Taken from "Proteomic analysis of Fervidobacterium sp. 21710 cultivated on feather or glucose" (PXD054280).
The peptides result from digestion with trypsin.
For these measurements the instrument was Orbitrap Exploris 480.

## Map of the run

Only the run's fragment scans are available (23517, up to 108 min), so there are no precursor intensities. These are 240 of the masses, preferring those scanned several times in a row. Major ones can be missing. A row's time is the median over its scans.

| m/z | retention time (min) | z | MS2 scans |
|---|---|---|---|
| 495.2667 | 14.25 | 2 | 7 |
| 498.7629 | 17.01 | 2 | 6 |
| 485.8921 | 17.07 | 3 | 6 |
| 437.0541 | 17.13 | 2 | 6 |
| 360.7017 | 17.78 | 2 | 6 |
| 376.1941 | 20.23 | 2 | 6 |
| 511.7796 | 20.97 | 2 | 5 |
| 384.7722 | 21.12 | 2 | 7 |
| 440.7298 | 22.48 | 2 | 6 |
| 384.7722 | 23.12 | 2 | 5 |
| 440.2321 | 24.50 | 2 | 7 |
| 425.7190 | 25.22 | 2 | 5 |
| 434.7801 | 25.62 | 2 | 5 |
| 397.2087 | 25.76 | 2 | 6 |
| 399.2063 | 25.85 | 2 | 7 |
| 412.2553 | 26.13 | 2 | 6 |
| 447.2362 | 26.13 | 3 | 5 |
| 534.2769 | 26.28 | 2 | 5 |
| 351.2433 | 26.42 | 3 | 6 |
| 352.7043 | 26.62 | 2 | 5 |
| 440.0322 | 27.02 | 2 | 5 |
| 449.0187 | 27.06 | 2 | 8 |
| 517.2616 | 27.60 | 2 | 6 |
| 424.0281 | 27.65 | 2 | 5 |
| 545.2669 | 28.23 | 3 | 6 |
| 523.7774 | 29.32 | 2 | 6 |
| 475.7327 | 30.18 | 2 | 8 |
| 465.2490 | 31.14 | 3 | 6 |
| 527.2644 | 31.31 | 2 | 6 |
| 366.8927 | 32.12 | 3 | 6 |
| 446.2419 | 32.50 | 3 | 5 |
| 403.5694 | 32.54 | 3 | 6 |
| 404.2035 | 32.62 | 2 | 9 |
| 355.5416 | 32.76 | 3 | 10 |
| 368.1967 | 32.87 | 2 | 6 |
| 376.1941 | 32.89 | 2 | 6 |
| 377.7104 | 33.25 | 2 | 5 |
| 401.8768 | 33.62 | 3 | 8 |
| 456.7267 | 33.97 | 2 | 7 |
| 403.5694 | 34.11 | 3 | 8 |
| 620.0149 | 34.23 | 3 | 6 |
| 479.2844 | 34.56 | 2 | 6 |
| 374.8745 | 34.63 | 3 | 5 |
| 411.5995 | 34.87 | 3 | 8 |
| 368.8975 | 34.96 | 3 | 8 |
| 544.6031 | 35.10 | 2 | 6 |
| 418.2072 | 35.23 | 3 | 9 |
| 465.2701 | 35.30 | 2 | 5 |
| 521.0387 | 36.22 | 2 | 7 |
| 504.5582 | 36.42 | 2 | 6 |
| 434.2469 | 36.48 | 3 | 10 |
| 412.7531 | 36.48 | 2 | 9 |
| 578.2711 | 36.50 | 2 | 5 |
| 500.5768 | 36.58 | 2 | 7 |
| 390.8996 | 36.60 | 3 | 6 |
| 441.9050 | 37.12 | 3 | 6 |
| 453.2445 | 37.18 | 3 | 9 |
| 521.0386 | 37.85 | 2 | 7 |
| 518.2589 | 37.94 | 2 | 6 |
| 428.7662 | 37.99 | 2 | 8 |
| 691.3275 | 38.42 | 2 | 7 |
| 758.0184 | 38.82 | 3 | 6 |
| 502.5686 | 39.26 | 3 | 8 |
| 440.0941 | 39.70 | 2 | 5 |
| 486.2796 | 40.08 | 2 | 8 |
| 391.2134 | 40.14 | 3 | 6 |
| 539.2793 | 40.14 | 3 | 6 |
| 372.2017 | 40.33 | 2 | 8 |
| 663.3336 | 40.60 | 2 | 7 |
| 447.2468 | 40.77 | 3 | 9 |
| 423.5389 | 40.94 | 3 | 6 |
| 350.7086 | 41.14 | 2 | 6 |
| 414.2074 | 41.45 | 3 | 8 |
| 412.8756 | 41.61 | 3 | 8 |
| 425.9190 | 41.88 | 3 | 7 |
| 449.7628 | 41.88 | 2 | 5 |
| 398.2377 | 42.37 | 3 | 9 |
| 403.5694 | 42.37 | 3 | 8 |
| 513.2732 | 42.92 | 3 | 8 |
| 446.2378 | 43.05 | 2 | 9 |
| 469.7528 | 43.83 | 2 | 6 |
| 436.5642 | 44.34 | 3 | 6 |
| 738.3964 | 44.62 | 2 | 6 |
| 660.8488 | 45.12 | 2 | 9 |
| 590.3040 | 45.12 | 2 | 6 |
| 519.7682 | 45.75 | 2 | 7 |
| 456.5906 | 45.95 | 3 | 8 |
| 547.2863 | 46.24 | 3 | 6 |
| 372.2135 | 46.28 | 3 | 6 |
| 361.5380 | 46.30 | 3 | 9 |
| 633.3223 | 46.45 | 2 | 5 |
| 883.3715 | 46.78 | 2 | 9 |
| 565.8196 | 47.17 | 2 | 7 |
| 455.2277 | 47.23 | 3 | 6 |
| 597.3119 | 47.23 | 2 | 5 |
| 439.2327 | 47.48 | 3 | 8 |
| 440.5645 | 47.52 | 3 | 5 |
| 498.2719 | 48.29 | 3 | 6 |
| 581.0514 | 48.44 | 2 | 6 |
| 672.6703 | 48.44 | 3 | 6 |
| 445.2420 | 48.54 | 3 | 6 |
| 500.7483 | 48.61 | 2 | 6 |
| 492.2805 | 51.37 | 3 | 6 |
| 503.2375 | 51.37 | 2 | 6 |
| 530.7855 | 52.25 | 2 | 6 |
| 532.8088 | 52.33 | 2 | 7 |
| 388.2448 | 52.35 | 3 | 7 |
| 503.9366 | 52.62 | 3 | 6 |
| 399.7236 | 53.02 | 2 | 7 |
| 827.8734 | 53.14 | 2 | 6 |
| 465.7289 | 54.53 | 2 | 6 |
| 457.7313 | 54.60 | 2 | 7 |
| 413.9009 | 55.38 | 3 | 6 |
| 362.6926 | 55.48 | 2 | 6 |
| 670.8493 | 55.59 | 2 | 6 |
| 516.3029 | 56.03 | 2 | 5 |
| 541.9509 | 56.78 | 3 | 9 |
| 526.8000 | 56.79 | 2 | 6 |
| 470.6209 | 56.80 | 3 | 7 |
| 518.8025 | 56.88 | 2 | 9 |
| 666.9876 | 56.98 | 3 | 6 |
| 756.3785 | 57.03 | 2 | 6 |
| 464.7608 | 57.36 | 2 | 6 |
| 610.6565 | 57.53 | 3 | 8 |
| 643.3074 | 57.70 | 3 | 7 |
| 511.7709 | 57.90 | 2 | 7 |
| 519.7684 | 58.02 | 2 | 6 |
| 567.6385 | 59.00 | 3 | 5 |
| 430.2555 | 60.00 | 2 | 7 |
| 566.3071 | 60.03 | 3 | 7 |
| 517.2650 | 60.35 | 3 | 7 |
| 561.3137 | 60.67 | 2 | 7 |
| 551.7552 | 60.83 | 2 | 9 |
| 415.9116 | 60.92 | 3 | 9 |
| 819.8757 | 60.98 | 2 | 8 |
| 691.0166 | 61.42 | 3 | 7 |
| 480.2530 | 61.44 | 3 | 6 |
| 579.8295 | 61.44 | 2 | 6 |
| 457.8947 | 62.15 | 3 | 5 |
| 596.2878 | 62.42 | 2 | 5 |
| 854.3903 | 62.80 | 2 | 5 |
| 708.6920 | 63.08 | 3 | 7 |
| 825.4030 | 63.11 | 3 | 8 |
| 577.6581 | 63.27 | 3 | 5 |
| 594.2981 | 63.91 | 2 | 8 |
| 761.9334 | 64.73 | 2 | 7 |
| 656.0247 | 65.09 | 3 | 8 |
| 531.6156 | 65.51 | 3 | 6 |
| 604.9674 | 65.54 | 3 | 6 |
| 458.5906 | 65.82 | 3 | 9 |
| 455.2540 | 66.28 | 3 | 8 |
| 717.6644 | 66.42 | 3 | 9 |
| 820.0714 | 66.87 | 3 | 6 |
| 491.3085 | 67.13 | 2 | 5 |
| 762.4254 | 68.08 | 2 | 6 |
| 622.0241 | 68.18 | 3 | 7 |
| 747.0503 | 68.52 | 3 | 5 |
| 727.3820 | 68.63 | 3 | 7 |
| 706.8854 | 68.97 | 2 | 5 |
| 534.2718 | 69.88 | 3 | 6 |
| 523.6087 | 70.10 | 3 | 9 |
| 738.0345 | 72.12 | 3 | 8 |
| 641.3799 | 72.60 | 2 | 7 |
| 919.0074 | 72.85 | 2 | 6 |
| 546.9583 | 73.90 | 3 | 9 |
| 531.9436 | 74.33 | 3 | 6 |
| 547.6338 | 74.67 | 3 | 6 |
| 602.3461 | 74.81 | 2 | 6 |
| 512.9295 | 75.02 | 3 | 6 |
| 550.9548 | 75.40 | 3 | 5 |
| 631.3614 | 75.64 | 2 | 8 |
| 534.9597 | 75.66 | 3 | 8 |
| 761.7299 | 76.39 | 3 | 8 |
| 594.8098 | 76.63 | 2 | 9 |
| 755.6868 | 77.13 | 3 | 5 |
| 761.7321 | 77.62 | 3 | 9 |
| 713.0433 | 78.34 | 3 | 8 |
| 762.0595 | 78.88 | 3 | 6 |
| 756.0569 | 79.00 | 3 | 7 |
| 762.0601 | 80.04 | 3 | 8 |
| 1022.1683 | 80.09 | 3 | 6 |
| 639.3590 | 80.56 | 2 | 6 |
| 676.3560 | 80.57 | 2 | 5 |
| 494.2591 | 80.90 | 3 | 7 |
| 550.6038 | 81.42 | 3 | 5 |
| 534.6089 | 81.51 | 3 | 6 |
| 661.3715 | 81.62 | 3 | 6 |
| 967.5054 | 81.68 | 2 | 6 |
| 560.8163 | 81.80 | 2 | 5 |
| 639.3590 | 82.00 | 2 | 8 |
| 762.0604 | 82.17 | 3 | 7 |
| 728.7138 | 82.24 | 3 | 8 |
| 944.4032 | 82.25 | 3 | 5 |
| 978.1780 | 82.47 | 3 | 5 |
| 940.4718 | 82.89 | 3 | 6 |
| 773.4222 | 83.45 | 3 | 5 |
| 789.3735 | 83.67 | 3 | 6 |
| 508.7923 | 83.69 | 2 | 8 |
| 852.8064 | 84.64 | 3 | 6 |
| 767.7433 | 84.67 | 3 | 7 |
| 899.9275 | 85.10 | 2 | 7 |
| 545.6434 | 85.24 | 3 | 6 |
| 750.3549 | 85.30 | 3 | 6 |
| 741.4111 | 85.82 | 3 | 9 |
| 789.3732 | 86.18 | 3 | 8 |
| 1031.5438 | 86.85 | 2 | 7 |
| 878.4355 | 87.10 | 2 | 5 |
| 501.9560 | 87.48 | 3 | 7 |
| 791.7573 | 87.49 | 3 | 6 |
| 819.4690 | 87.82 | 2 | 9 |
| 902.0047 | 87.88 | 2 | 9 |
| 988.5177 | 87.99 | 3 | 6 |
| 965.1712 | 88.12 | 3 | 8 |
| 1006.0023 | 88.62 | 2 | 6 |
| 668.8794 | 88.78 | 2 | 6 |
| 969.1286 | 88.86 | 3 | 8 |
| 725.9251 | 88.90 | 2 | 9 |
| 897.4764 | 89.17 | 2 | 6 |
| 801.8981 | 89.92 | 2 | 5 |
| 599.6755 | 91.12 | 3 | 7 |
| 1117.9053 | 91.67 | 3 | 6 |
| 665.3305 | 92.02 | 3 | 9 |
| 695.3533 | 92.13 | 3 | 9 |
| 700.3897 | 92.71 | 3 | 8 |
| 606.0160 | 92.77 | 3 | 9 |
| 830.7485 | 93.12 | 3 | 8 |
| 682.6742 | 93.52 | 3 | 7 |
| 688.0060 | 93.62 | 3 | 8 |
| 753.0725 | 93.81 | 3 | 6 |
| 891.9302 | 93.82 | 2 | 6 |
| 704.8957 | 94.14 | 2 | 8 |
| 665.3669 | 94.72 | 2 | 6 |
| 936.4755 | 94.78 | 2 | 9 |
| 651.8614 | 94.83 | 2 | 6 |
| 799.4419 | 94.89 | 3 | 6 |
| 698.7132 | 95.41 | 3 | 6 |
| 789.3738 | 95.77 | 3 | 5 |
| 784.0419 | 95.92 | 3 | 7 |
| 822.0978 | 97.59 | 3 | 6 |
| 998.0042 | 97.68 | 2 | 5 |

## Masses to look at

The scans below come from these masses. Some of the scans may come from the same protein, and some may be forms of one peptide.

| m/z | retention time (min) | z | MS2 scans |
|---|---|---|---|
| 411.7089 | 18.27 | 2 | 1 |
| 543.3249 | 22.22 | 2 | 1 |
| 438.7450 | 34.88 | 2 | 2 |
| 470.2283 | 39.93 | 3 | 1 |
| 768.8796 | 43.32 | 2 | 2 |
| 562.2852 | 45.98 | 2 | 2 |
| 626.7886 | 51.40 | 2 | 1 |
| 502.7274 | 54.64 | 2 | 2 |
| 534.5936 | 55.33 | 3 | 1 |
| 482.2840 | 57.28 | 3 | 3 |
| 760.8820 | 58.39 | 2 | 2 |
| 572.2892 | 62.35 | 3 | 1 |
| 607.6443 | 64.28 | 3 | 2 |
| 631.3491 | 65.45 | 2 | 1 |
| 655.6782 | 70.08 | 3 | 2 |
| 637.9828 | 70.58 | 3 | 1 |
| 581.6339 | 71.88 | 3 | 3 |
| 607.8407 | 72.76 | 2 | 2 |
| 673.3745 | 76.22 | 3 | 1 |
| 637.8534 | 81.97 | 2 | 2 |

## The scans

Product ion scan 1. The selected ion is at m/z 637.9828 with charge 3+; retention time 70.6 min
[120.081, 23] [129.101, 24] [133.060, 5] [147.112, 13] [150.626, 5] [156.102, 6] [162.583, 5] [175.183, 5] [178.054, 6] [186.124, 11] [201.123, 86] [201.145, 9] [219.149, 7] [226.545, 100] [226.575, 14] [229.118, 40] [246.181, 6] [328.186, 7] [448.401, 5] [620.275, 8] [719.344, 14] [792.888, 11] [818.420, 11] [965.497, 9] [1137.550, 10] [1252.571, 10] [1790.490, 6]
First choice: DIVFGKDGDFSEENLVK [0.99]
Ion assignments:
mz,ion
120.081,immonium F
129.101,y1-H2O
147.112,y1
186.124,int(GK)
201.123,a2
229.118,b2
246.181,y2
328.186,b3
719.344,y13(2+)
792.888,y14(2+)
818.420,y7
965.497,y8
1137.550,y10
1252.571,y11

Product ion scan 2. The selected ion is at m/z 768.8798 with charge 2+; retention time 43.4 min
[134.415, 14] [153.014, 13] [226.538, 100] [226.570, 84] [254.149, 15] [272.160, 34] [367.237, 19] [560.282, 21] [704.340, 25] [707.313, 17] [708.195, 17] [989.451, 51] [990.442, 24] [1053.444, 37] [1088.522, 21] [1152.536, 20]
First choice: VATLVSC[Carbamidomethyl]VM[Oxidation]PNSSR [0.90]
Ion assignments:
mz,ion
254.149,b3-H2O
272.160,b3
367.237,b4-H2O
560.282,y5
707.313,y6
989.451,y9-CH4SO
1053.444,y9

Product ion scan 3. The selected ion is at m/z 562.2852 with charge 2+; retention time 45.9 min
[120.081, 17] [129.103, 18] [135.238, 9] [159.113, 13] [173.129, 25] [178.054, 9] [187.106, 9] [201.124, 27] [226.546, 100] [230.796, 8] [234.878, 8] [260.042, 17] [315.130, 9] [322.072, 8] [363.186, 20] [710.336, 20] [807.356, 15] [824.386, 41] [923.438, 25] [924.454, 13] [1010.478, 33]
First choice: LSVNEGFTEK [0.90]
Ion assignments:
mz,ion
120.081,immonium F
129.103,y1-H2O
173.129,a2
201.124,b2
710.336,y6
807.356,y7-NH3
824.386,y7
923.438,y8
1010.478,y9

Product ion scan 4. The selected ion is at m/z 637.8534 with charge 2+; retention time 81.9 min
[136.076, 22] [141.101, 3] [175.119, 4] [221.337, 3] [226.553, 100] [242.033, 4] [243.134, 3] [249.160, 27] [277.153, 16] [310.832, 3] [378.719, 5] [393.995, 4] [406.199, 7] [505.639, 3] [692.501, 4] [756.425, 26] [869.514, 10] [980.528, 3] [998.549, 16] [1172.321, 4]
First choice: YLELPEELIR [0.90]
Ion assignments:
mz,ion
136.076,immonium Y
175.119,y1
243.134,int(LE)
249.160,a2
277.153,b2
378.719,y6(2+)
406.199,b3
756.425,y6
869.514,y7
980.528,y8-H2O
998.549,y8

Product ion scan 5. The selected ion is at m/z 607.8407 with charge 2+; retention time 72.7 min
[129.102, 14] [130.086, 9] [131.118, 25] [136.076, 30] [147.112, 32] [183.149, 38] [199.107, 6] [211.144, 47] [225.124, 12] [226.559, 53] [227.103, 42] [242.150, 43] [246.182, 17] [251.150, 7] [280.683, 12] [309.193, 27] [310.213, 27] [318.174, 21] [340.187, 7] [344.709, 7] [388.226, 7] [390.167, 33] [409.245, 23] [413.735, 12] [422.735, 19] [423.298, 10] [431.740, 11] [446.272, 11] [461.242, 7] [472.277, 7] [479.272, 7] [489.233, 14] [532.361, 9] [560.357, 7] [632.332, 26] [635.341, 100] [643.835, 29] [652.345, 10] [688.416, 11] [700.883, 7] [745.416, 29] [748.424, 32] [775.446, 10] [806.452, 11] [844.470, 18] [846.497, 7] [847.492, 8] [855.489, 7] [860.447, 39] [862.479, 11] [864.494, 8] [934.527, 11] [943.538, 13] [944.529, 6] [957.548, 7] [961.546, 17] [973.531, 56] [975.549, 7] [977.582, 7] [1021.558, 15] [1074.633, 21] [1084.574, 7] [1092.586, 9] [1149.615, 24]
First choice: LQIDLGELGTR [0.95]
Ion assignments:
mz,ion
225.124,b2-NH3
242.150,b2
446.272,y4
632.332,y6
745.416,y7
860.447,y8
973.531,y9
1084.574,y10-NH3
Apparently also in the isolation window: IPLVLHGASSVLPEYVK, 3+, precursor 608.02. Ions: y1 147.112, b2 211.144, y2 246.182, y3 409.245, b4 423.298, y5 635.341, y6 748.424, y7 847.492, y8 934.527, y9 1021.558, b11 1074.633, y10 1092.586, y11 1149.615

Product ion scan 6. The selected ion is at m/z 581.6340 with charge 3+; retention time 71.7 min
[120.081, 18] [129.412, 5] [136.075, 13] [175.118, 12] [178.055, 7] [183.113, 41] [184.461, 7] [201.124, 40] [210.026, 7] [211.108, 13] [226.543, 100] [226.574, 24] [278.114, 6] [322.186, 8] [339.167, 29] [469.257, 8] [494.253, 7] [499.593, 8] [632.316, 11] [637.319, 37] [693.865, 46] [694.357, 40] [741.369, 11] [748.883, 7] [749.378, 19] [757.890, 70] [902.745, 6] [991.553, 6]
First choice: EVQLIREENYFFR [0.99]
Ion assignments:
mz,ion
120.081,immonium F
136.075,immonium Y
175.118,y1
201.124,a2
211.108,b2-H2O
278.114,int(NY)
322.186,y2
339.167,b3-H2O
469.257,y3
632.316,y4
637.319,y9(2+)
693.865,y10(2+)
748.883,y11-H2O(2+)
749.378,y11-NH3(2+)
757.890,y11(2+)

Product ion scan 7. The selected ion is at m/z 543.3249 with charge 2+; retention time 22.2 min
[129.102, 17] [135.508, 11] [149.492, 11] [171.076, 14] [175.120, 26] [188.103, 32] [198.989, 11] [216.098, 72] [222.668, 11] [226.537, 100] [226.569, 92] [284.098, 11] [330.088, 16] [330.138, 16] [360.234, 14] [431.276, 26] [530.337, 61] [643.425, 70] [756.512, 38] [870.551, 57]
First choice: NTNLLVAGKR [0.99]
Ion assignments:
mz,ion
175.120,y1
188.103,a2
216.098,b2
330.138,b3
360.234,y3
431.276,y4
530.337,y5
643.425,y6
756.512,y7
870.551,y8

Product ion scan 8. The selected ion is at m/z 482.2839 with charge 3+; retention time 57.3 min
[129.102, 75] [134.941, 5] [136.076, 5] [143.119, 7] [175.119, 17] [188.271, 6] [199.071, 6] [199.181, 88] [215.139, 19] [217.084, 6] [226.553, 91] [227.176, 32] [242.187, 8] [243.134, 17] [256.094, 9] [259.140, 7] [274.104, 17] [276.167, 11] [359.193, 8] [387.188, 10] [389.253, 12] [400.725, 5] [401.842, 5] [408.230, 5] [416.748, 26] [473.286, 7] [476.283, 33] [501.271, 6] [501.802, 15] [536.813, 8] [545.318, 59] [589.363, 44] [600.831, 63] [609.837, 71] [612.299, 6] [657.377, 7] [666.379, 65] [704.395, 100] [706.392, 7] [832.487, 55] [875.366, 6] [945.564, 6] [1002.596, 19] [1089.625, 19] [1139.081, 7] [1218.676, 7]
First choice: ILESGLKDLSITR [0.99]
Ion assignments:
mz,ion
175.119,y1
199.071,int(ES-H2O)
199.181,a2
215.139,int(IT)
217.084,int(ES)
227.176,b2
242.187,int(LK)
243.134,int(LE)
256.094,int(ESG-H2O)
259.140,y2-NH3
274.104,int(ESG)
276.167,y2
387.188,int(LESG)
389.253,y3
408.230,y7-NH3(2+)
416.748,y7(2+)
473.286,y8(2+)
476.283,y4
501.802,y9(2+)
536.813,y10-NH3(2+)
545.318,y10(2+)
589.363,y5
600.831,y11-H2O(2+)
609.837,y11(2+)
657.377,y12-H2O(2+)
666.379,y12(2+)
704.395,y6
832.487,y7
945.564,y8
1002.596,y9
1089.625,y10
1218.676,y11

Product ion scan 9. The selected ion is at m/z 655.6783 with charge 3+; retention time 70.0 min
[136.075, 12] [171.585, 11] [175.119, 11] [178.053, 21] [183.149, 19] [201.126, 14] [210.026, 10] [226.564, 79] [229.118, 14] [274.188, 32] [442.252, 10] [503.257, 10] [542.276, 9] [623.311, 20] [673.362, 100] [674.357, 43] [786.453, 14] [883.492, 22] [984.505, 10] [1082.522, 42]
First choice: LDVSAHPFTNPIGLNDVR [0.90]
Ion assignments:
mz,ion
175.119,y1
201.126,a2
229.118,b2
274.188,y2
442.252,y8(2+)
503.257,y4
623.311,b6
673.362,y6
786.453,y7
883.492,y8
1082.522,b10

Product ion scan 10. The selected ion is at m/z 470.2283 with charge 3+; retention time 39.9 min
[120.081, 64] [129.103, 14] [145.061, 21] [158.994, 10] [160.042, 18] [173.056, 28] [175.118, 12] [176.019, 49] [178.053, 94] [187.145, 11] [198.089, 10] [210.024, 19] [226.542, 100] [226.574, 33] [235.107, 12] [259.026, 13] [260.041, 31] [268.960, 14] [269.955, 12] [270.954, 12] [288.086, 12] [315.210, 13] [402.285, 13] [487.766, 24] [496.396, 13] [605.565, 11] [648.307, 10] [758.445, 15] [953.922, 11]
First choice: DGDFSEENLVKR [0.99]
Ion assignments:
mz,ion
120.081,immonium F
145.061,a2
173.056,b2
175.118,y1
288.086,b3
315.210,y5(2+)
402.285,y3
487.766,y8(2+)
758.445,y6

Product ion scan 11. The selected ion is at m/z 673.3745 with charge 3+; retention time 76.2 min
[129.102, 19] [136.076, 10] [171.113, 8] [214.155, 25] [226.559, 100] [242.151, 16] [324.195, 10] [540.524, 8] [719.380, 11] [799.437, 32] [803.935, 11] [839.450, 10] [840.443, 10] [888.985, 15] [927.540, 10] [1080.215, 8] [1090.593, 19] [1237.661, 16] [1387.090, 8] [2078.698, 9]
First choice: QIVAGIAQFYKPEELVGR [0.90]
Ion assignments:
mz,ion
136.076,immonium Y
171.113,int(VA)
214.155,a2
242.151,b2
324.195,b3-NH3
799.437,y7
803.935,y14(2+)
839.450,y15(2+)
888.985,y16(2+)
927.540,y8
1090.593,y9
1237.661,y10

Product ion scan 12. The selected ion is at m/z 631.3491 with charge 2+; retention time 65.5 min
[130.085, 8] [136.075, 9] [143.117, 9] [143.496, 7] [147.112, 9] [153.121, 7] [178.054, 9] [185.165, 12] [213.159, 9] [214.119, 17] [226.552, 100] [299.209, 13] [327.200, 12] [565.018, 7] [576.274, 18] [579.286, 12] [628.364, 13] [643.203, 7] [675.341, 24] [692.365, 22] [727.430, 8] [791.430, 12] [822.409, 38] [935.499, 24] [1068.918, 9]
First choice: VGGLLFVGNTER [0.90]
Ion assignments:
mz,ion
214.119,b3
299.209,a4
327.200,b4
576.274,y5
675.341,y6
822.409,y7
935.499,y8

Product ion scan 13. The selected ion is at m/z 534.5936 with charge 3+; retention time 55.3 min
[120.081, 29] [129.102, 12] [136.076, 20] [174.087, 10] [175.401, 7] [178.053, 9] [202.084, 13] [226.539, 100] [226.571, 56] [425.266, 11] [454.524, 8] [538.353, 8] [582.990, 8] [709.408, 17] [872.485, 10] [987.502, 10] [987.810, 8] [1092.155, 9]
First choice: NSDLANDYGNLLHR [0.90]
Ion assignments:
mz,ion
136.076,immonium Y
174.087,a2
202.084,b2
425.266,y3
538.353,y4
709.408,y6
872.485,y7
987.502,y8

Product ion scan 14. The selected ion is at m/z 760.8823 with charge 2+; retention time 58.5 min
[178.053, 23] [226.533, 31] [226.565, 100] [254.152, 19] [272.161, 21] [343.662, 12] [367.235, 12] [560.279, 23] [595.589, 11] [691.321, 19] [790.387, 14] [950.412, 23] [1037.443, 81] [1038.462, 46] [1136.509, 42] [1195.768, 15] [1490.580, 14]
Against scan 2, this peptide measures about 16.00 Da lighter. Shared peaks include scan 2's b3 and y5. Shifted by that mass: scan 2's y6 to 691.321, y9 to 1037.443.
First choice: VATLVSC[Carbamidomethyl]VMPNSSR [0.99]
Ion assignments:
mz,ion
254.152,b3-H2O
272.161,b3
367.235,b4-H2O
560.279,y5
691.321,y6
790.387,y7
950.412,y8
1037.443,y9
1136.509,y10

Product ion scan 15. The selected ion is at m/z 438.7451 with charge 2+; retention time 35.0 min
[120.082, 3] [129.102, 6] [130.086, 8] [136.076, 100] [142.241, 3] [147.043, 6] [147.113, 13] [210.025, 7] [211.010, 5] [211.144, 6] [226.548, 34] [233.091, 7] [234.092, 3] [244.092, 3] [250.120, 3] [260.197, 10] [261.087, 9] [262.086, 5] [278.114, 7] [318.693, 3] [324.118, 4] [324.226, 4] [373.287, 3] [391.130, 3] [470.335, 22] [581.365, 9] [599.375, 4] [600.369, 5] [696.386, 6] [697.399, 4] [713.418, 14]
First choice: YNEPLLK [0.99]
Ion assignments:
mz,ion
129.102,y1-H2O
130.086,y1-NH3
136.076,immonium Y
147.113,y1
211.144,int(PL)
244.092,int(NE)
250.120,a2
260.197,y2
261.087,b2-NH3
278.114,b2
324.226,int(PLL)
373.287,y3
470.335,y4
581.365,y5-H2O
599.375,y5
696.386,y6-NH3
713.418,y6

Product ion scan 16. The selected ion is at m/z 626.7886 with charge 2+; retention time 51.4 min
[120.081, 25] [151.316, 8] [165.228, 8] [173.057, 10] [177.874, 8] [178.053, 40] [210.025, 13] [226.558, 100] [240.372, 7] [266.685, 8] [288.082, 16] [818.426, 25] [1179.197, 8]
First choice: DGDFSEENLVK [0.90]
Ion assignments:
mz,ion
120.081,immonium F
173.057,b2
288.082,b3
818.426,y7

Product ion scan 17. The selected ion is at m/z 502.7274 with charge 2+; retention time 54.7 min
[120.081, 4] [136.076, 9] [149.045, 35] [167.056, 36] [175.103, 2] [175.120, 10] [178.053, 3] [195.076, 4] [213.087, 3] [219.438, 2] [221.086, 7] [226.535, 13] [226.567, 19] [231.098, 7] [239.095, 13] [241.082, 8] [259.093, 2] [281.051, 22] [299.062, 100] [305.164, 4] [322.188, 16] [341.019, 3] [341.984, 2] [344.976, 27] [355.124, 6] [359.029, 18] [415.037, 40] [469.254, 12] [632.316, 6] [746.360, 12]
Relative to scan 6, the neutral mass is about 738.44 Da lighter. Recurring here: that scan's y1, y2, y3 and y4.
First choice: EENYFFR [0.99]
Ion assignments:
mz,ion
120.081,immonium F
136.076,immonium Y
175.120,y1
231.098,a2
241.082,b2-H2O
259.093,b2
305.164,y2-NH3
322.188,y2
355.124,b3-H2O
469.254,y3
632.316,y4
746.360,y5

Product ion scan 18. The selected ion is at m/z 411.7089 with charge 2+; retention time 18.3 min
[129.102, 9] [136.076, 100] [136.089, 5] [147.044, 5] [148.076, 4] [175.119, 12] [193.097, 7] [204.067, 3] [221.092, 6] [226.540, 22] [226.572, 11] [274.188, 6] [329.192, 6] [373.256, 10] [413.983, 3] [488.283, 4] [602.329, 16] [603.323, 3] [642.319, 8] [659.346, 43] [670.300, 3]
First choice: YGNDVVR [0.99]
Ion assignments:
mz,ion
136.076,immonium Y
175.119,y1
193.097,a2
221.092,b2
274.188,y2
373.256,y3
488.283,y4
602.329,y5
642.319,y6-NH3
659.346,y6

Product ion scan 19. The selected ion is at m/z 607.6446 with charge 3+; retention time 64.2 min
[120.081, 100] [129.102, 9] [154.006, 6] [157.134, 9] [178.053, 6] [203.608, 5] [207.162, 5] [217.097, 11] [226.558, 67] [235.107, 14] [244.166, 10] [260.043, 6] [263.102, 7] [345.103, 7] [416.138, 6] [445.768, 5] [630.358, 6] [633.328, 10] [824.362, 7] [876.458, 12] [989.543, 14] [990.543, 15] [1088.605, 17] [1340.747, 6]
First choice: FDDNAAVVLDKFNQPK [0.90]
Ion assignments:
mz,ion
120.081,immonium F
129.102,y1-H2O
235.107,a2
244.166,y2
263.102,b2
345.103,int(DDN)
416.138,int(DDNA)
633.328,y5
876.458,y7
989.543,y8
990.543,y8 isotope
1088.605,y9

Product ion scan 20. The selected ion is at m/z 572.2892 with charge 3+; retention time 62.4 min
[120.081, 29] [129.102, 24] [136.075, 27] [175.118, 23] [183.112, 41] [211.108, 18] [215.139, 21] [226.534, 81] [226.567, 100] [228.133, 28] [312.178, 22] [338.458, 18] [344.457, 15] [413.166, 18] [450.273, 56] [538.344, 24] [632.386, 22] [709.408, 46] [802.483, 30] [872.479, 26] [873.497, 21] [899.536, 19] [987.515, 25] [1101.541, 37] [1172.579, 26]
Compared with scan 13, the neutral mass is about 113.09 Da heavier. Recurring here: scan 13's y4, y6 and y7.
First choice: LNSDLANDYGNLLHR [0.99]
Ion assignments:
mz,ion
136.075,immonium Y
175.118,y1
211.108,b2-NH3
228.133,b2
312.178,y2
413.166,b4-NH3
538.344,y4
709.408,y6
872.479,y7
1101.541,y9
1172.579,y10

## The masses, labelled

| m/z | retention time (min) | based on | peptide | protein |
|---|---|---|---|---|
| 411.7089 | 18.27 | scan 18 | YGNDVVR | metG |
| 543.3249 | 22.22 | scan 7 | NTNLLVAGKR | Adenosylhomocysteinase (A0A172T2V4) |
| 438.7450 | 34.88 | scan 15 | YNEPLLK | metG |
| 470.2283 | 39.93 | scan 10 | DGDFSEENLVKR | metG |
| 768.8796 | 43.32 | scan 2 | VATLVSC[Carbamidomethyl]VM[Oxidation]PNSSR | metG |
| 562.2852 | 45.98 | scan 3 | LSVNEGFTEK | a variant or close relative of metG |
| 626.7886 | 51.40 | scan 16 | DGDFSEENLVK | metG |
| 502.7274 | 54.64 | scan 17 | EENYFFR | a variant or close relative of metG |
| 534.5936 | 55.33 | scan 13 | NSDLANDYGNLLHR | metG |
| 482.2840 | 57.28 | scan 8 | ILESGLKDLSITR | metG |
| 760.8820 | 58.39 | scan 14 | VATLVSC[Carbamidomethyl]VMPNSSR | metG |
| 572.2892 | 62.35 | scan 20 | LNSDLANDYGNLLHR | metG |
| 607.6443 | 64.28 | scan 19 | FDDNAAVVLDKFNQPK | rplN |
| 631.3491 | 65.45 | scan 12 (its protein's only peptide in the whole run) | VGGLLFVGNTER | protein-glutamate O-methyltransferase (A0A7V4NF86) (rests on one peptide) |
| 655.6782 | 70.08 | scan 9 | LDVSAHPFTNPIGLNDVR | Metal-dependent carboxypeptidase (A0A7V4NH94) |
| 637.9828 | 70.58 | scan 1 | DIVFGKDGDFSEENLVK | metG |
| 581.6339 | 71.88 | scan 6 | EVQLIREENYFFR | a variant or close relative of metG |
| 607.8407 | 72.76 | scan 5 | LQIDLGELGTR | metG |
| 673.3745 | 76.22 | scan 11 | QIVAGIAQFYKPEELVGR | metG |
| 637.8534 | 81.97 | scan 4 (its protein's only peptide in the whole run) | YLELPEELIR | glyS (rests on one peptide) |

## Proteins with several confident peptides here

- Scans 1, 2, 3, 5, 6, 8, 10, 11, 13, 14, 15, 16, 17, 18 and 20: 14 peptides of Methionine--tRNA ligase (metG, A0A172T1M0, Fervidobacterium pennivorans) or of its close relatives.